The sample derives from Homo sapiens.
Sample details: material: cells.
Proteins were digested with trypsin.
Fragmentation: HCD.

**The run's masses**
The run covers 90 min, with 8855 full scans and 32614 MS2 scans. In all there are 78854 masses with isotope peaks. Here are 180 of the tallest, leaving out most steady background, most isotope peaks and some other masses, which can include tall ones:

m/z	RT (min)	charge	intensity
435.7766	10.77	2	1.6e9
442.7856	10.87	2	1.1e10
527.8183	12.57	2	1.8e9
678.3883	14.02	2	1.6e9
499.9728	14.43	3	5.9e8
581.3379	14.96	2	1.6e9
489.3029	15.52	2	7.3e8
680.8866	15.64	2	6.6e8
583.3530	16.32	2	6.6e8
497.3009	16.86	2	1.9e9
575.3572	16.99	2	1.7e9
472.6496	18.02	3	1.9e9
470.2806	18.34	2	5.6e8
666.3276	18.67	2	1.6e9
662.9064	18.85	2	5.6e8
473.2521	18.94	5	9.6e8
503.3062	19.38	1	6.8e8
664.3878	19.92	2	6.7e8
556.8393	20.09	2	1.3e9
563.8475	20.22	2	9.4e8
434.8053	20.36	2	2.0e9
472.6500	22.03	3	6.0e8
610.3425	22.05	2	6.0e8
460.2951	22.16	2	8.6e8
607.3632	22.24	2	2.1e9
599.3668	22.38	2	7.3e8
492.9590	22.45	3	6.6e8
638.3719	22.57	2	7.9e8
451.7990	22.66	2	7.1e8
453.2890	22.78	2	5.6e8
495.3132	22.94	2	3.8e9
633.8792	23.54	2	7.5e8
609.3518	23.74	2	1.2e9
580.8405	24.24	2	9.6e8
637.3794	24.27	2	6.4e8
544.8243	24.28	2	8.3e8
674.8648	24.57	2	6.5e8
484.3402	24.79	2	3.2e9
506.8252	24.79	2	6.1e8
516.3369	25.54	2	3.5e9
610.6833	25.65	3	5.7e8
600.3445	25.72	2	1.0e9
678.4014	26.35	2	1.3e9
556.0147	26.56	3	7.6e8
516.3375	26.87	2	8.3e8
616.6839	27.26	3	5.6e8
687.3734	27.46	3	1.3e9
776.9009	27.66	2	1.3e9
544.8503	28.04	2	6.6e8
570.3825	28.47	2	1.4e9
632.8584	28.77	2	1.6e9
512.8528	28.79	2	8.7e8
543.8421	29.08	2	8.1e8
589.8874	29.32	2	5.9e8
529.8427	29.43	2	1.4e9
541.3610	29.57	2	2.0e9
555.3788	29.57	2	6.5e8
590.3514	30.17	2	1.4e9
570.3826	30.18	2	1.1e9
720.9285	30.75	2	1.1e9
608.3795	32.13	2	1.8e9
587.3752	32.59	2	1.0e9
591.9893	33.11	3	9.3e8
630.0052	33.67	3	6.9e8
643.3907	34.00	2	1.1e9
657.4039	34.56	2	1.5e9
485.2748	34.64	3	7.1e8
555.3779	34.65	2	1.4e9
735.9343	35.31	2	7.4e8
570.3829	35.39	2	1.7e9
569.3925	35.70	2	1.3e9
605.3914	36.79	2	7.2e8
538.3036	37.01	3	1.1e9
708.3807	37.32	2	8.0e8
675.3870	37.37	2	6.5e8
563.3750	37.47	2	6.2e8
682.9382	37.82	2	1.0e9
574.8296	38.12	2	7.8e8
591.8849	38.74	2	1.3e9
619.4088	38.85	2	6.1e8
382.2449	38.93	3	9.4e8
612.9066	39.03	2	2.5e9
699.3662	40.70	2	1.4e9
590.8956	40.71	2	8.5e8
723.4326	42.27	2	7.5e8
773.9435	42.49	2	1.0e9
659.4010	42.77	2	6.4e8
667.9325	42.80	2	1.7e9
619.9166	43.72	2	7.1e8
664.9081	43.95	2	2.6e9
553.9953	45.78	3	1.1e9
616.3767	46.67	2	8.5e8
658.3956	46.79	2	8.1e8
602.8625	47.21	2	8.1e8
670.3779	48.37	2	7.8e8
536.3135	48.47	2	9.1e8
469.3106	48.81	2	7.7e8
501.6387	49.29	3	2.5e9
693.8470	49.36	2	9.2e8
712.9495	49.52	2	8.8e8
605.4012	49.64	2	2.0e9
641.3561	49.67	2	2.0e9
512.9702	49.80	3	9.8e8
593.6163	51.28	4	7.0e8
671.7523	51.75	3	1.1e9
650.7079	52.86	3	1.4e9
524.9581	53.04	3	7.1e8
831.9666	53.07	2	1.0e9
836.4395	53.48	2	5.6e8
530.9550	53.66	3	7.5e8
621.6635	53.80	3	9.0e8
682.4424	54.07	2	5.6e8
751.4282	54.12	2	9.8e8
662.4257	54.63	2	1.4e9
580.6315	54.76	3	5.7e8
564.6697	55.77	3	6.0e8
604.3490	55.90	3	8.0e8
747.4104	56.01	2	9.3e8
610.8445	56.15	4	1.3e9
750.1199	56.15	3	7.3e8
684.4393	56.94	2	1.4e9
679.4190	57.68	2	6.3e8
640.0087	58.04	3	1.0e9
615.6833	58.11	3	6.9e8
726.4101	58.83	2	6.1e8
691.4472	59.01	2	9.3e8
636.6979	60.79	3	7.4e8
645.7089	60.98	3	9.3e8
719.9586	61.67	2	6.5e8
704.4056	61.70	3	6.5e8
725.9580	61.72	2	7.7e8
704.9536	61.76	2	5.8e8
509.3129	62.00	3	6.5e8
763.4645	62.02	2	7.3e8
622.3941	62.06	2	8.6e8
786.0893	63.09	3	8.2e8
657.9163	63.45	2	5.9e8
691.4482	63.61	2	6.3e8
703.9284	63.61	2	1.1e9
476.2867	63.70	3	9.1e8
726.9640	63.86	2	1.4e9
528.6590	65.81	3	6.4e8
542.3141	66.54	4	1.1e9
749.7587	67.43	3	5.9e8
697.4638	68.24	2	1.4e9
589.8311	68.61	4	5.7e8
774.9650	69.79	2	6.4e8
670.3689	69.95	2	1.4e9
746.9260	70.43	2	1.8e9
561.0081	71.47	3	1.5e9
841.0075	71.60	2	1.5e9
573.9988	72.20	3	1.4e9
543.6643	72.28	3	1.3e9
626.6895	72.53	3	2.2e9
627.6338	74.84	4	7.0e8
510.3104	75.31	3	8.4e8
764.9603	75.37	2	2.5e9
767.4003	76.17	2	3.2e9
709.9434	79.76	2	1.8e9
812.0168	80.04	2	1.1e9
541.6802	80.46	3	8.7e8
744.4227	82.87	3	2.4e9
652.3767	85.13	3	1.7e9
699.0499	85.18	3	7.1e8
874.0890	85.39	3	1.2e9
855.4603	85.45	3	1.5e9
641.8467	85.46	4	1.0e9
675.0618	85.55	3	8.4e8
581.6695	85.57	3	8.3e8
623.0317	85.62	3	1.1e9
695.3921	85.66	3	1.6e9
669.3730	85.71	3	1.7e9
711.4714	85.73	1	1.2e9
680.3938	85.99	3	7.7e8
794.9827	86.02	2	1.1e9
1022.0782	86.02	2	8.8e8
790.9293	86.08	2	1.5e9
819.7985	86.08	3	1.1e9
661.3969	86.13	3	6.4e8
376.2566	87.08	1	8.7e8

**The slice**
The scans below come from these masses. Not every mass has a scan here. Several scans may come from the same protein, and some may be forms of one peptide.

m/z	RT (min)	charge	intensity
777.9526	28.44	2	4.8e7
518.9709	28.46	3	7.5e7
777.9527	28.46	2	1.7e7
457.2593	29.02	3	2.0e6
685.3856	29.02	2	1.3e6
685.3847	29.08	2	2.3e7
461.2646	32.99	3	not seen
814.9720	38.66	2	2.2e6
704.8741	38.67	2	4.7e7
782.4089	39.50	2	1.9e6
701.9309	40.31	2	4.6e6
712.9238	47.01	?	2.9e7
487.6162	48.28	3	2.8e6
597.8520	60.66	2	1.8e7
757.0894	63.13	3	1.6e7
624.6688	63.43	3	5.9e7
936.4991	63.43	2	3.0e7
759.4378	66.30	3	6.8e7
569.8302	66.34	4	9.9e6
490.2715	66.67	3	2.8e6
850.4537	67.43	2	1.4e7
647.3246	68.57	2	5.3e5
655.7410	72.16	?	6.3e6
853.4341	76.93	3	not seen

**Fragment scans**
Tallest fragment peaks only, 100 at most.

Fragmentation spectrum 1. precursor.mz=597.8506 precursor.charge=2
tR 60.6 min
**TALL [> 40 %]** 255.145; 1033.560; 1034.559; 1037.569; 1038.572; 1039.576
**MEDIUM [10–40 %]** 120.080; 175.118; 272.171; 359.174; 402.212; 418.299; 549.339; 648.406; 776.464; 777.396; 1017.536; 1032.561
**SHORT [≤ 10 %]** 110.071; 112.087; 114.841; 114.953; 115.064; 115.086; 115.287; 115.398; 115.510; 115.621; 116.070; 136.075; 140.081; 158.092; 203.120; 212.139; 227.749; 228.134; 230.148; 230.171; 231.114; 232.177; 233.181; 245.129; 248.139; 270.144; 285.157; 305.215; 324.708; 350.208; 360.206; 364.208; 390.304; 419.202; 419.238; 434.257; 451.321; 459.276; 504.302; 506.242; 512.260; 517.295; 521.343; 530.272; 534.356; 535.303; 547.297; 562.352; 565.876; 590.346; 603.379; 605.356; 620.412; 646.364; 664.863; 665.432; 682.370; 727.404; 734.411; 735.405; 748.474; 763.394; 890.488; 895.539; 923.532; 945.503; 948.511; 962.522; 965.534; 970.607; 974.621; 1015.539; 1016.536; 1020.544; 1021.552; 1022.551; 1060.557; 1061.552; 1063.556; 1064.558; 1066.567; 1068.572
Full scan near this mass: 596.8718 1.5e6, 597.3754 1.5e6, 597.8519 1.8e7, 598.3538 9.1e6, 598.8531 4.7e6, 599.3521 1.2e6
Labelled peaks:
175.118,y1 +R
272.171,y2 +P
419.238,y3 +F
547.297,y4 +Q
646.364,y5 +V
418.299,b1 +[+304.2071]-I
549.339,b2 +M
648.406,b3 +V
776.464,b4 +Q
923.532,b5 +F
158.092,y1-17
255.145,y2-17
402.212,y3-17
530.272,y4-17
390.304,a1
521.343,a2
620.412,a3
748.474,a4
895.539,a5
359.174,int. MVQ
506.242,int. MVQF
112.087,immonium R-17
120.080,immonium F
305.215,cleaved tag
Match: [+304.2071]-IMVQFPR (99%)
Protein: Mediator of RNA polymerase II transcription subunit 17 (MED17, Q9NVC6)

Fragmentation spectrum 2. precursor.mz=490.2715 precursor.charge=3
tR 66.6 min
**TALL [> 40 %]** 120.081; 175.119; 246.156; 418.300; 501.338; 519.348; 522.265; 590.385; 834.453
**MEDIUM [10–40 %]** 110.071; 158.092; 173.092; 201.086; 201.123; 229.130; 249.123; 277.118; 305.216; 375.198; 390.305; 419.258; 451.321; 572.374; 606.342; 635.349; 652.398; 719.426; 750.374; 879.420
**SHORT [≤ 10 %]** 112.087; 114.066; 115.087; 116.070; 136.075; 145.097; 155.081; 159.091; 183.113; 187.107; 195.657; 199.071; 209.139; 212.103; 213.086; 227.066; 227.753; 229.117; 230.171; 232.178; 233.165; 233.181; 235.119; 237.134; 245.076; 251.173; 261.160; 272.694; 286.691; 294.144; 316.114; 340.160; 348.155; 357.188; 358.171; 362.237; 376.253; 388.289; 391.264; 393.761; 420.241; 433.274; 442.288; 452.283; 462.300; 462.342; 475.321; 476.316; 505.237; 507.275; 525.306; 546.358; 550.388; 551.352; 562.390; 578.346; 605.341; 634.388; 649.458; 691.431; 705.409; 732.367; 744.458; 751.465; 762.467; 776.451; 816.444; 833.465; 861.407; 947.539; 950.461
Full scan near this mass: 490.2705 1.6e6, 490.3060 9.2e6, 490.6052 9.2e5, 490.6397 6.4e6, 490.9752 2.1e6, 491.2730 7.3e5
Labelled peaks:
175.119,y1 +R
246.156,y2 +A
375.198,y3 +E
522.265,y4 +F
635.349,y5 +L
750.374,y6 +D
879.420,y7 +E
950.461,y8 +A
418.300,b1 +[+304.2071]-L
519.348,b2 +T
590.385,b3 +A
719.426,b4 +E
834.453,b5 +D
947.539,b6 +L
158.092,y1-17
229.130,y2-17
357.188,y3-18
358.171,y3-17
505.237,y4-17
732.367,y6-18
861.407,y7-18
501.338,b2-18
572.374,b3-18
816.444,b5-18
390.305,a1
562.390,a3
691.431,a4
145.097,int. TA-28
155.081,int. TA-18
173.092,int. TA
201.086,int. AE
201.123,int. DL-28
227.066,int. ED-18
229.117,int. DL
233.165,int. LF-28
245.076,int. ED
249.123,int. FE-28
261.160,int. LF
277.118,int. FE
316.114,int. AED
348.155,int. FEA
112.087,immonium R-17
120.081,immonium F
305.216,cleaved tag
Match: [+304.2071]-LTAEDLFEAR (99%)
Protein: Plectin (PLEC, Q15149)

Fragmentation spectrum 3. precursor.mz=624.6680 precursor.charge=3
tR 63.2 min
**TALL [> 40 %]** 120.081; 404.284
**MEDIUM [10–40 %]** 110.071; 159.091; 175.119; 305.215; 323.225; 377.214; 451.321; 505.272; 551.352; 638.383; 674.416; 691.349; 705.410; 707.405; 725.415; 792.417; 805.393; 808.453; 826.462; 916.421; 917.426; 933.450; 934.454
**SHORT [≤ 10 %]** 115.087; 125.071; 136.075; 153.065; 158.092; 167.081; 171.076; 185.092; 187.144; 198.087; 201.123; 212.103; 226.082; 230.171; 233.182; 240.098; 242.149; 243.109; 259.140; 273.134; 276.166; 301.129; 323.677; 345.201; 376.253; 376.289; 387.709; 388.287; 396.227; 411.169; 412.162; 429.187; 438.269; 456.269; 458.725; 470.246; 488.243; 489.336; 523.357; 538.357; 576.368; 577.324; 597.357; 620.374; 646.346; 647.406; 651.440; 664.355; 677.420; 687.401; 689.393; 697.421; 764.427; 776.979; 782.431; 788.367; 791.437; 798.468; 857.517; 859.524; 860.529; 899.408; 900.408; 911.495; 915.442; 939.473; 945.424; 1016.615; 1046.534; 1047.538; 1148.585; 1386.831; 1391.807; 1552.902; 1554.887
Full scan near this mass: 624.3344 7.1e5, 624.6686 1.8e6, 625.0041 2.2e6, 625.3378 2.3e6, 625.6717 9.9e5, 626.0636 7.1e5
Labelled peaks:
175.119,y1 +R
276.166,y2 +T
377.214,y3 +T
505.272,y4 +Q
691.349,y5 +W
805.393,y6 +N
933.450,y7 +Q
1046.534,y8 +L
404.284,b1 +[+304.2071]-V
551.352,b2 +F
638.383,b3 +S
725.415,b4 +S
826.462,b5 +T
158.092,y1-17
259.140,y2-17
488.243,y4-17
788.367,y6-17
915.442,y7-18
916.421,y7-17
620.374,b3-18
707.405,b4-18
808.453,b5-18
376.289,a1
523.357,a2
697.421,a4
798.468,a5
242.149,int. LQ
243.109,int. QN
273.134,int. NW-28
301.129,int. NW
429.187,int. QNW
120.081,immonium F
159.091,immonium W
305.215,cleaved tag
917.426,y7-17 iso1
Match: [+304.2071]-VFSSTLQNWQTTR (99%)
Protein: Exportin-T (XPOT, O43592)

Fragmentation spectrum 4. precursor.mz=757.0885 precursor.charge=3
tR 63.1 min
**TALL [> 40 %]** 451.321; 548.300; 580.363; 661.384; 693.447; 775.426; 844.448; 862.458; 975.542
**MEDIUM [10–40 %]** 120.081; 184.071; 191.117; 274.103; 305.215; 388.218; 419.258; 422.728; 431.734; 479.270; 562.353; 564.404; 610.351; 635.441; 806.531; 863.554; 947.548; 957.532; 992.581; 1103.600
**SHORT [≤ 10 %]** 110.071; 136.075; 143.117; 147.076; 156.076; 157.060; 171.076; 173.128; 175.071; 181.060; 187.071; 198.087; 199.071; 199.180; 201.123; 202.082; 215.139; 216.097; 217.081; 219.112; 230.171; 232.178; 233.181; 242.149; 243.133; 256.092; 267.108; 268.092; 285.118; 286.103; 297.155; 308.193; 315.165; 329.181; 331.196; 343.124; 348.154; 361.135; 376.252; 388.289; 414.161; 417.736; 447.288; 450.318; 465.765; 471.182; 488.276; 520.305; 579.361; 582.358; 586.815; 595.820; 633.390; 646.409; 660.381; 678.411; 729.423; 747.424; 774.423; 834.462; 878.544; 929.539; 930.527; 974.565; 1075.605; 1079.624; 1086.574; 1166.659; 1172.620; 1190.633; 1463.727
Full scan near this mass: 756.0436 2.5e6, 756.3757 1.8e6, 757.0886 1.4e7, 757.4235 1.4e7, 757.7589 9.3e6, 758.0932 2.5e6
Labelled peaks:
451.321,y1 +K[+304.2071]
580.363,y2 +E
693.447,y3 +L
806.531,y4 +L
863.554,y5 +G
1079.624,y7 +SE
1166.659,y8 +S
419.258,b1 +[+304.2071]-N
548.300,b2 +E
661.384,b3 +I
775.426,b4 +N
862.458,b5 +S
975.542,b6 +L
1103.600,b7 +Q
1190.633,b8 +S
1463.727,b11 +SEG
562.353,y2-18
844.448,b5-18
957.532,b6-18
1086.574,b7-17
1172.620,b8-18
520.305,a2
633.390,a3
834.462,a5
947.548,a6
1075.605,a7
147.076,int. SS-28
157.060,int. SS-18
173.128,int. SL-28
175.071,int. SS
184.071,int. NS-18
187.071,int. EG
198.087,int. QS-18
199.071,int. SE-18
201.123,int. SL
202.082,int. NS
215.139,int. EI-28
216.097,int. QS
217.081,int. SE
242.149,int. LQ
243.133,int. EI
256.092,int. SEG-18
274.103,int. SEG
297.155,int. INS-18
315.165,int. INS
329.181,int. SLQ
361.135,int. SSEG
305.215,cleaved tag
Match: [+304.2071]-NEINSLQSSEGLLEK[+304.2071] (99%)
Protein: Mediator of RNA polymerase II transcription subunit 17 (MED17, Q9NVC6)

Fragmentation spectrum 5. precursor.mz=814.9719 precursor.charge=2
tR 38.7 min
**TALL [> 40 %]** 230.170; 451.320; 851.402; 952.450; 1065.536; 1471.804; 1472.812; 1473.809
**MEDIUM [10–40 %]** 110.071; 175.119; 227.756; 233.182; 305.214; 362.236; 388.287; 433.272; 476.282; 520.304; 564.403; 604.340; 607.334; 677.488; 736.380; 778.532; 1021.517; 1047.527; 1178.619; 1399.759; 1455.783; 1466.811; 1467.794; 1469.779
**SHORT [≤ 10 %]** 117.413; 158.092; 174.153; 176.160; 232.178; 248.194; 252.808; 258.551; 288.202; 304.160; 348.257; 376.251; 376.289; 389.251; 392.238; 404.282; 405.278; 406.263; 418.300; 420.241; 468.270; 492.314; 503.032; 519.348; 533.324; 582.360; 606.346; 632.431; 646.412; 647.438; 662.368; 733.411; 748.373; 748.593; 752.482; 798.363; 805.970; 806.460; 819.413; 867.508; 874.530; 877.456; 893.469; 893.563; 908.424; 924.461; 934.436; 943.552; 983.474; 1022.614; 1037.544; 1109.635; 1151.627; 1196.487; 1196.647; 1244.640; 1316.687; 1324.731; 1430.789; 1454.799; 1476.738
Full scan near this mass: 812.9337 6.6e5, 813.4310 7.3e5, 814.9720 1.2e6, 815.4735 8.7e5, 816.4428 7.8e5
Labelled peaks:
451.320,y1 +K[+304.2071]
564.403,y2 +L
677.488,y3 +L
778.532,y4 +T
893.563,y5 +D
1022.614,y6 +E
1109.635,y7 +S
362.236,b1 +[+304.2071]-G
433.272,b2 +A
520.304,b3 +S
607.334,b4 +S
736.380,b5 +E
851.402,b6 +D
952.450,b7 +T
1065.536,b8 +L
1178.619,b9 +L
934.436,b7-18
1047.527,b8-18
405.278,a2
492.314,a3
924.461,a7
1037.544,a8
805.970,precursor-18^2
806.460,precursor-17^2
305.214,cleaved tag
Match: [+304.2071]-GASSEDTLLK[+304.2071] (99%)
Protein: Ubiquitin carboxyl-terminal hydrolase isozyme L1 (UCHL1, P09936)

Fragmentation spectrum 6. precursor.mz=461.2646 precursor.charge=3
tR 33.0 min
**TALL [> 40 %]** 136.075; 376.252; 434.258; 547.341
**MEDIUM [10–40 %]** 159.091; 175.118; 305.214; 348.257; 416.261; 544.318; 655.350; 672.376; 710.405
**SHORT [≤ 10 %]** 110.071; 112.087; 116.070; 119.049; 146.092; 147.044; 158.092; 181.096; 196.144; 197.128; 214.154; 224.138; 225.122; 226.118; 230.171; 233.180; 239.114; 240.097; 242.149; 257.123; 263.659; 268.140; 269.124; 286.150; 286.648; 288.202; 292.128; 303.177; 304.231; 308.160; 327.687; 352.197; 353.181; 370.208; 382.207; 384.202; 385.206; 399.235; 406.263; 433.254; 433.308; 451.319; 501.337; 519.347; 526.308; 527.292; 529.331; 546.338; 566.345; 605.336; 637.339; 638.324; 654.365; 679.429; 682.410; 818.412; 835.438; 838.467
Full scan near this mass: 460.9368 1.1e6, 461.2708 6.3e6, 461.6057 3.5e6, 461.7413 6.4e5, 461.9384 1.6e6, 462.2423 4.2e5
Labelled peaks:
175.118,y1 +R
303.177,y2 +Q
416.261,y3 +L
544.318,y4 +Q
672.376,y5 +Q
835.438,y6 +Y
434.258,b1 +[+304.2071]-E
547.341,b2 +L
710.405,b3 +Y
838.467,b4 +Q
158.092,y1-17
286.150,y2-17
399.235,y3-17
526.308,y4-18
527.292,y4-17
655.350,y5-17
818.412,y6-17
529.331,b2-18
406.263,a1
519.347,a2
682.410,a3
214.154,int. QL-28
242.149,int. QL
257.123,int. QQ
292.128,int. YQ
370.208,int. QQL
112.087,immonium R-17
136.075,immonium Y
305.214,cleaved tag
Match: [+304.2071]-ELYQQLQR (99%)
Protein: Plectin (PLEC, Q15149)

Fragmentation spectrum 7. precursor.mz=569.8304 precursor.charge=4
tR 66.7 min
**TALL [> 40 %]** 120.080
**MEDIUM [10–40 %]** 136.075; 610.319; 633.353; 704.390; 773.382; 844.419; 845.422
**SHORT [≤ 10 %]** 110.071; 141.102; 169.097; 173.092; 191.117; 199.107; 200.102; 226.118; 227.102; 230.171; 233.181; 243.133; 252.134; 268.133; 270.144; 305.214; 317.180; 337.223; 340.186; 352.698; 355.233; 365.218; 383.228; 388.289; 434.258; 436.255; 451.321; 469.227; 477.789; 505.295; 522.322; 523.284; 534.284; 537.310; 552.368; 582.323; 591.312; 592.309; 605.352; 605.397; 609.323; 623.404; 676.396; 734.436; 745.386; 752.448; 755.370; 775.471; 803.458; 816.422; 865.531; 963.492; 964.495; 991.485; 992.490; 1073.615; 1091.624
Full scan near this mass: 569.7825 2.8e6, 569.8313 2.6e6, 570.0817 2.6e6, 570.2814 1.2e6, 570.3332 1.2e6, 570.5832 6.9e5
Labelled peaks:
451.321,y1 +K[+304.2071]
552.368,y2 +T
623.404,y3 +A
752.448,y4 +E
865.531,y5 +L
1091.624,y7 +PE
434.258,b1 +[+304.2071]-E
505.295,b2 +A
633.353,b3 +Q
704.390,b4 +A
803.458,b5 +V
605.397,y3-18
734.436,y4-18
1073.615,y7-18
537.310,y7-18^2
605.352,a3
676.396,a4
252.134,int. PAT-18
270.144,int. PAT
340.186,int. LPE
383.228,int. PATL
469.227,int. PELE
609.323,int. PATLPE
305.214,cleaved tag
Match: [+304.2071]-EAQAVPATLPELEATK[+304.2071] (99%)
Protein: Plectin (PLEC, Q15149)

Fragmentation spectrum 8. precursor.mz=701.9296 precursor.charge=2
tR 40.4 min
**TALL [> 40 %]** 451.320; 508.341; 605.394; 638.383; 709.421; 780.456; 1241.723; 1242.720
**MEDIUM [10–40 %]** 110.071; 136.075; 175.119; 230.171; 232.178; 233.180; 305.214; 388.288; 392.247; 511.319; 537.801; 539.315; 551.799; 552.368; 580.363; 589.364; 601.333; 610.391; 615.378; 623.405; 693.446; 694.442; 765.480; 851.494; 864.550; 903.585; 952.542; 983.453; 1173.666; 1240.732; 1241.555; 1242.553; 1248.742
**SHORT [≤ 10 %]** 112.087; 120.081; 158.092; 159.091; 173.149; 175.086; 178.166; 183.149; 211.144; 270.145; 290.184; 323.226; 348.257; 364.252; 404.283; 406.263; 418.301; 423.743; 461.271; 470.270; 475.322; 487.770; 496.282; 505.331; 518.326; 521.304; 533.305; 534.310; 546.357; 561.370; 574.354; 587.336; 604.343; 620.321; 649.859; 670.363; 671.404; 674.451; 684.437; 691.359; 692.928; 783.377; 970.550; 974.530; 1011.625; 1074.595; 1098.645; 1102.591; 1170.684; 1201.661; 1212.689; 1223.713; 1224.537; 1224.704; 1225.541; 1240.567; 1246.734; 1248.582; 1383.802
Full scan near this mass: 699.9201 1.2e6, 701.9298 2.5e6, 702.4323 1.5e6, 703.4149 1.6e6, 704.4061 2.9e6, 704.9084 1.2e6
Labelled peaks:
451.320,y1 +K[+304.2071]
552.368,y2 +T
623.405,y3 +A
694.442,y4 +A
765.480,y5 +A
864.550,y6 +V
1011.625,y7 +F
392.247,b1 +[+304.2071]-S
539.315,b2 +F
638.383,b3 +V
709.421,b4 +A
780.456,b5 +A
851.494,b6 +A
952.542,b7 +T
605.394,y3-18
521.304,b2-18
364.252,a1
511.319,a2
610.391,a3
692.928,precursor-18^2
120.081,immonium F
305.214,cleaved tag
Match: [+304.2071]-SFVAAATK[+304.2071] (99%)
Protein: Plectin (PLEC, Q15149)

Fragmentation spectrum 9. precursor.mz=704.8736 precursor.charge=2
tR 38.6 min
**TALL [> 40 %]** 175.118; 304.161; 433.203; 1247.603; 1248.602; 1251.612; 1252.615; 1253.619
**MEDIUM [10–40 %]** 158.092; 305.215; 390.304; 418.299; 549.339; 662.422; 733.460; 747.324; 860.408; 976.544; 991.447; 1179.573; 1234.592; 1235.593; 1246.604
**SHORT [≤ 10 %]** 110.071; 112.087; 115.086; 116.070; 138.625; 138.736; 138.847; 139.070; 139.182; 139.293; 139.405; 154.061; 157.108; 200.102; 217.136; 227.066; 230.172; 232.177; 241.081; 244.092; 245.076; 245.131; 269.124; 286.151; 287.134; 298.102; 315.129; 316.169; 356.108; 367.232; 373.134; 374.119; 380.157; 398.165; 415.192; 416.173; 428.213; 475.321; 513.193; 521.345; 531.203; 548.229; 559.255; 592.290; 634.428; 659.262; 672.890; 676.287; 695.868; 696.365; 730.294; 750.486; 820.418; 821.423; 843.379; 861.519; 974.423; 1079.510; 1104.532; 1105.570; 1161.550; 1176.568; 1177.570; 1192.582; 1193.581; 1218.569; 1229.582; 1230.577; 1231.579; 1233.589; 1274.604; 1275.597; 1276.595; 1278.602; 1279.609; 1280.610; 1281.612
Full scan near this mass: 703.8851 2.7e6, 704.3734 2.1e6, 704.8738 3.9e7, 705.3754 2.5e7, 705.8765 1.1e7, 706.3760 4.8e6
Labelled peaks:
175.118,y1 +R
304.161,y2 +E
433.203,y3 +E
548.229,y4 +D
676.287,y5 +Q
747.324,y6 +A
860.408,y7 +L
991.447,y8 +M
418.299,b1 +[+304.2071]-L
549.339,b2 +M
662.422,b3 +L
733.460,b4 +A
861.519,b5 +Q
976.544,b6 +D
157.108,y1-18
158.092,y1-17
286.151,y2-18
287.134,y2-17
415.192,y3-18
416.173,y3-17
531.203,y4-17
659.262,y5-17
730.294,y6-17
843.379,y7-17
974.423,y8-17
390.304,a1
521.345,a2
634.428,a3
695.868,precursor-18^2
696.365,precursor-17^2
315.129,int. AQD
316.169,int. MLA
356.108,int. DEE-18
373.134,int. QDE
374.119,int. DEE
428.213,int. LAQD
112.087,immonium R-17
305.215,cleaved tag
Match: [+304.2071]-LMLAQDEER (99%)
Protein: Exportin-T (XPOT, O43592)

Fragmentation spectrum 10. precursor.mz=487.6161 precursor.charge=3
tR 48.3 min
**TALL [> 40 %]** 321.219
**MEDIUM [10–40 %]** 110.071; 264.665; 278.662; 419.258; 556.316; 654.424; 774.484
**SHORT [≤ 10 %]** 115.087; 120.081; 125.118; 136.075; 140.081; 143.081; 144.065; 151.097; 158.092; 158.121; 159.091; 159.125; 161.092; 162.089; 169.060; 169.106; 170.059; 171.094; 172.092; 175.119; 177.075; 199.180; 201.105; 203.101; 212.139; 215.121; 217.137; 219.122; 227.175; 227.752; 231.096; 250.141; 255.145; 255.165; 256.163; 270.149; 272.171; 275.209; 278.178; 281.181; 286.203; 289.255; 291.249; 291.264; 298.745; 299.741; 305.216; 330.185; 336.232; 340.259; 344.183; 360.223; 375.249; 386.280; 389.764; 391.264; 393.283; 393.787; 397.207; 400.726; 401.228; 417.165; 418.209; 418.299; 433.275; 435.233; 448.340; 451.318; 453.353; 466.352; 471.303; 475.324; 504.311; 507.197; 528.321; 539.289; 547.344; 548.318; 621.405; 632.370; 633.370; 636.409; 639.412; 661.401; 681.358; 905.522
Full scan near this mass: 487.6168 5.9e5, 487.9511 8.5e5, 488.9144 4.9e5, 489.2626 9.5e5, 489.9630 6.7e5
Labelled peaks:
175.119,y1 +R
272.171,y2 +P
435.233,y3 +Y
548.318,y4 +L
661.401,y5 +L
774.484,y6 +L
905.522,y7 +M
419.258,b1 +[+304.2071]-N
556.316,b2 +H
278.662,b2^2
344.183,b3^2 +M
400.726,b4^2 +L
158.092,y1-17
255.145,y2-17
418.209,y3-17
539.289,b2-17
270.149,b2-17^2
391.264,a1
528.321,a2
340.259,int. LLL
471.303,int. MLLL
110.071,immonium H
136.075,immonium Y
305.216,cleaved tag
Match: [+304.2071]-NHMLLLYPR (99%)
Protein: WD repeat-containing protein 11 (WDR11, Q9BZH6)

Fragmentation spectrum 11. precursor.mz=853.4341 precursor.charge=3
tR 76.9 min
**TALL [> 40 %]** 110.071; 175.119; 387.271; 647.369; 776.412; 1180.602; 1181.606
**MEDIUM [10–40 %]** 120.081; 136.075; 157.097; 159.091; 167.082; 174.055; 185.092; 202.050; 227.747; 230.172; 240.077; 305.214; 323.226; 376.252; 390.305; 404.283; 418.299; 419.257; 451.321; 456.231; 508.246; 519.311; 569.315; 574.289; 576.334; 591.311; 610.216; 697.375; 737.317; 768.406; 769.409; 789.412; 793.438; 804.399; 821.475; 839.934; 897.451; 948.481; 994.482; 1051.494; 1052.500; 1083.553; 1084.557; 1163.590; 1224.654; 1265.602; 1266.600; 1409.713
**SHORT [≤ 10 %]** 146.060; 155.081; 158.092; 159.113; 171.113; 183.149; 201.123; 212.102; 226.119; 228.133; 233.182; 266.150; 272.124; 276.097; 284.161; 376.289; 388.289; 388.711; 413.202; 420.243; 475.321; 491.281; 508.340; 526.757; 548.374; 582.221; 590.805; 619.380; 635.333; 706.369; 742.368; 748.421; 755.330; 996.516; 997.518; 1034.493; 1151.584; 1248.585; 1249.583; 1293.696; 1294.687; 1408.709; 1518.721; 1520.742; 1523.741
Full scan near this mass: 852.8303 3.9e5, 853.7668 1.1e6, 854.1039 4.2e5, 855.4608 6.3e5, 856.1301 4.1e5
Labelled peaks:
175.119,y1 +R
456.231,y4 +GSH
569.315,y5 +L
697.375,y6 +Q
768.406,y7 +A
897.451,y8 +E
996.516,y9 +V
1083.553,y10 +S
1180.602,y11 +P
590.805,y11^2
1293.696,y12 +L
1408.709,y13 +D
404.283,b1 +[+304.2071]-V
519.311,b2 +D
576.334,b3 +G
647.369,b4 +A
776.412,b5 +E
994.482,b6 +W[+31.9898]
1051.494,b7 +G
1265.602,b9 +VD
158.092,y1-17
1163.590,y11-17
376.289,a1
748.421,a5
266.150,int. PSV-18
272.124,int. GVD
284.161,int. PSV
413.202,int. DLPS
110.071,immonium H
159.091,immonium W
305.214,cleaved tag
591.311,y11^2 iso1
997.518,y9 iso1
1052.500,b7 iso1
1084.557,y10 iso1
1409.713,y13 iso1
Match: [+304.2071]-VDGAEW[+31.9898]GVDLPSVEAQLGSHR (90%)
Protein: Plectin (PLEC, Q15149)

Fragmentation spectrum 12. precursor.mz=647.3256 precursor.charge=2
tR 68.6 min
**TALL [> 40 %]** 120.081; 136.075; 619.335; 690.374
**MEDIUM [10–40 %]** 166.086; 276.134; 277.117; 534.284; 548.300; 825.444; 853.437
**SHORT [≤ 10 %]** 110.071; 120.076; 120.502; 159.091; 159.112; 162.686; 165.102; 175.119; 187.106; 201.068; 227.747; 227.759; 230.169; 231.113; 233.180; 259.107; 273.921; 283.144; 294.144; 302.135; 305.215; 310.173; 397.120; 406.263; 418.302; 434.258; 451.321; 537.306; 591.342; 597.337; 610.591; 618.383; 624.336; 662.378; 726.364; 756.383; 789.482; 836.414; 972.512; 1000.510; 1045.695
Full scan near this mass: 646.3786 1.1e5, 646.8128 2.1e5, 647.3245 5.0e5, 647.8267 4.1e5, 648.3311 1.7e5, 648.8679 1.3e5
Labelled peaks:
166.086,y1 +F
294.144,y2 +Q
434.258,b1 +[+304.2071]-E
548.300,b2 +N
619.335,b3 +A
690.374,b4 +A
853.437,b5 +Y
1000.510,b6 +F
276.134,y2-18
277.117,y2-17
836.414,b5-17
406.263,a1
591.342,a3
662.378,a4
825.444,a5
972.512,a6
120.081,immonium F
136.075,immonium Y
305.215,cleaved tag
Match: [+304.2071]-ENAAYFQF (99%)
Protein: Plectin (PLEC, Q15149) (or a close relative)

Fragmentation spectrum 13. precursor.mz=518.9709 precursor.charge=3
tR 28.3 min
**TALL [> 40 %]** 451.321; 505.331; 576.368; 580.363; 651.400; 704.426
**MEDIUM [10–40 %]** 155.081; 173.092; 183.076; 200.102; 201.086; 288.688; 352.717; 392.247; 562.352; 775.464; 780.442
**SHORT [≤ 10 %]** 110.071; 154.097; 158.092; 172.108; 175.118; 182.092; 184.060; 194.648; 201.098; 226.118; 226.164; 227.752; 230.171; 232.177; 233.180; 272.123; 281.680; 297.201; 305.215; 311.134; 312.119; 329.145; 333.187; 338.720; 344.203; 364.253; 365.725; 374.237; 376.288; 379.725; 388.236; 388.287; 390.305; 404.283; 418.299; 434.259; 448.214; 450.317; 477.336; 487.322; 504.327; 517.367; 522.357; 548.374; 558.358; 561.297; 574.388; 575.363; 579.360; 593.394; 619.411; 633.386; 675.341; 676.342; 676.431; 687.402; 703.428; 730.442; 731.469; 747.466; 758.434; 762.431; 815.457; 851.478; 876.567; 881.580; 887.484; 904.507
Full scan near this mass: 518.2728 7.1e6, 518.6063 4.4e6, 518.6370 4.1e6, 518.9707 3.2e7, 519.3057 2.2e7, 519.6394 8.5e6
Labelled peaks:
451.321,y1 +K[+304.2071]
226.164,y1^2
580.363,y2 +E
651.400,y3 +A
780.442,y4 +E
851.478,y5 +A
392.247,b1 +[+304.2071]-S
505.331,b2 +L
576.368,b3 +A
704.426,b4 +Q
775.464,b5 +A
904.507,b6 +E
562.352,y2-18
281.680,y2-18^2
633.386,y3-18
762.431,y4-18
487.322,b2-18
558.358,b3-18
687.402,b4-17
758.434,b5-17
887.484,b6-17
364.253,a1
477.336,a2
548.374,a3
676.431,a4
747.466,a5
172.108,int. AQ-28
173.092,int. AE-28
183.076,int. AE-18
200.102,int. AQ
201.086,int. AE
272.123,int. AEA
311.134,int. QAE-18
329.145,int. QAE
305.215,cleaved tag
Match: [+304.2071]-SLAQAEAEK[+304.2071] (99%)
Protein: Plectin (PLEC, Q15149)

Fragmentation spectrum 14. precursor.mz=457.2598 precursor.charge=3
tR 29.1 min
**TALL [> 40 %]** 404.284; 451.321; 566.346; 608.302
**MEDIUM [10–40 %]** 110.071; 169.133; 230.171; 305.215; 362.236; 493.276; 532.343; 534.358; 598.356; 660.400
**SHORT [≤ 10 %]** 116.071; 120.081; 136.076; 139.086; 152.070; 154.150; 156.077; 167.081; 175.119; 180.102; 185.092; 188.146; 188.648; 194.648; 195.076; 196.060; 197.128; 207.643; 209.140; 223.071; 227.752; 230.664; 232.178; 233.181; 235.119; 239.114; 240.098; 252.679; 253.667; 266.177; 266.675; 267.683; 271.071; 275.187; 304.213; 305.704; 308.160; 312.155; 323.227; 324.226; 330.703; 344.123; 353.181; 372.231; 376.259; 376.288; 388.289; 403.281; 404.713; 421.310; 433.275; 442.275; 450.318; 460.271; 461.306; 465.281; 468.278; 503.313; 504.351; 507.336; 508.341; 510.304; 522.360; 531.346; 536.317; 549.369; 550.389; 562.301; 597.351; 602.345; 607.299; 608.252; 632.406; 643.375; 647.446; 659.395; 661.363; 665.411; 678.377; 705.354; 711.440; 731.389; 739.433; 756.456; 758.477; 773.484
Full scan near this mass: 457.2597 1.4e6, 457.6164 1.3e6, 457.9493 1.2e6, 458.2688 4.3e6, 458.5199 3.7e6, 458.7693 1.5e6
Labelled peaks:
451.321,y1 +K[+304.2071]
566.346,y2 +D
665.411,y3 +V
362.236,b1 +[+304.2071]-G
493.276,b2 +M
608.302,b3 +D
705.354,b4 +P
465.281,a2
312.155,int. DPV
305.215,cleaved tag
Match: [+304.2071]-GMDPVDK[+304.2071] (99%)
Protein: Exportin-T (XPOT, O43592)

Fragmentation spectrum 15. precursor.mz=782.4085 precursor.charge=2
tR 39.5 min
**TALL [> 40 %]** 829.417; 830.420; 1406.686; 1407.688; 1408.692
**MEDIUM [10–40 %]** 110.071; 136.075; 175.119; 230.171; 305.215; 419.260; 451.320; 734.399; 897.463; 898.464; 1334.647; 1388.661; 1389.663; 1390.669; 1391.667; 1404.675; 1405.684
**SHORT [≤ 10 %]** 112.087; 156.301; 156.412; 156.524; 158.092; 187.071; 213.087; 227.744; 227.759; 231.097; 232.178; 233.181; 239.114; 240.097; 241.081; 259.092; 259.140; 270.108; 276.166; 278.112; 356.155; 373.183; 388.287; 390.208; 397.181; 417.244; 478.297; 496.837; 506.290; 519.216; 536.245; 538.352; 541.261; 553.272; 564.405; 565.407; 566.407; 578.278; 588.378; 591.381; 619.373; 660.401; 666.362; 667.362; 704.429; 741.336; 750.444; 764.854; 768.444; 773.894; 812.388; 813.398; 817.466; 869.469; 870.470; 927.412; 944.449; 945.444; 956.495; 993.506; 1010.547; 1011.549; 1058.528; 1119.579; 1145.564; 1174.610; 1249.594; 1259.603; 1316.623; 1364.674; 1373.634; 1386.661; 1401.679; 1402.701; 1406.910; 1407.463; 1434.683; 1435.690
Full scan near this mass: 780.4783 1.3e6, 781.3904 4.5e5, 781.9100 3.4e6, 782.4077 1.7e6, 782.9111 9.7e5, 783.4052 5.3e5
Labelled peaks: -
Match: unidentified

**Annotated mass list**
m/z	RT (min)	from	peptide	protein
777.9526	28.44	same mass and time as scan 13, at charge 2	[+304.2071]-SLAQAEAEK[+304.2071]	PLEC
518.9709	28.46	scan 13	[+304.2071]-SLAQAEAEK[+304.2071]	PLEC
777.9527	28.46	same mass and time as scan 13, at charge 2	[+304.2071]-SLAQAEAEK[+304.2071]	PLEC
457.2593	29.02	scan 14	[+304.2071]-GMDPVDK[+304.2071]	XPOT
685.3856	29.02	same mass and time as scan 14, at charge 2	[+304.2071]-GMDPVDK[+304.2071]	XPOT
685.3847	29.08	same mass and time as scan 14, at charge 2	[+304.2071]-GMDPVDK[+304.2071]	XPOT
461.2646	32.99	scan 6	[+304.2071]-ELYQQLQR	PLEC
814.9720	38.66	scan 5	[+304.2071]-GASSEDTLLK[+304.2071]	UCHL1
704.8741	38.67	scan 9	[+304.2071]-LMLAQDEER	XPOT
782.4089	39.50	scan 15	no label	-
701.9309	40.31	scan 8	[+304.2071]-SFVAAATK[+304.2071]	PLEC
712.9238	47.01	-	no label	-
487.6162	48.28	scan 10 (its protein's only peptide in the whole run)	[+304.2071]-NHMLLLYPR	WDR11 (rests on one peptide)
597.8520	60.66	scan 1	[+304.2071]-IMVQFPR	MED17
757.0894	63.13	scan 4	[+304.2071]-NEINSLQSSEGLLEK[+304.2071]	MED17
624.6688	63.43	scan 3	[+304.2071]-VFSSTLQNWQTTR	XPOT
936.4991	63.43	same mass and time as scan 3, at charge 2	[+304.2071]-VFSSTLQNWQTTR	XPOT
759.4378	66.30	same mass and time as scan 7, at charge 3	[+304.2071]-EAQAVPATLPELEATK[+304.2071]	PLEC
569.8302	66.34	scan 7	[+304.2071]-EAQAVPATLPELEATK[+304.2071]	PLEC
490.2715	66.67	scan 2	[+304.2071]-LTAEDLFEAR	PLEC
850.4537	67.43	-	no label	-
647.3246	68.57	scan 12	[+304.2071]-ENAAYFQF	PLEC (or a close relative)
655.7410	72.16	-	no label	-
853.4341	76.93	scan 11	[+304.2071]-VDGAEW[+31.9898]GVDLPSVEAQLGSHR	PLEC

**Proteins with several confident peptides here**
- Scans 1 and 4: 2 peptides of Mediator of RNA polymerase II transcription subunit 17 (MED17, Q9NVC6). These scans cover residues 416-430 and 592-598 of its 651 residues.
- Scans 2, 6, 7, 8, 11, 12 and 13: 7 peptides of Plectin (PLEC, Q15149). These scans cover residues 676-696, 757-764, 857-864, 1251-1266, 1793-1801, 3132-3139 and 3784-3793 of its 4684 residues. 1 of the peptides could also come from a close relative.
- Scans 3, 9 and 14: 3 peptides of Exportin-T (XPOT, O43592). These scans cover residues 254-260, 430-442 and 635-643 of its 962 residues.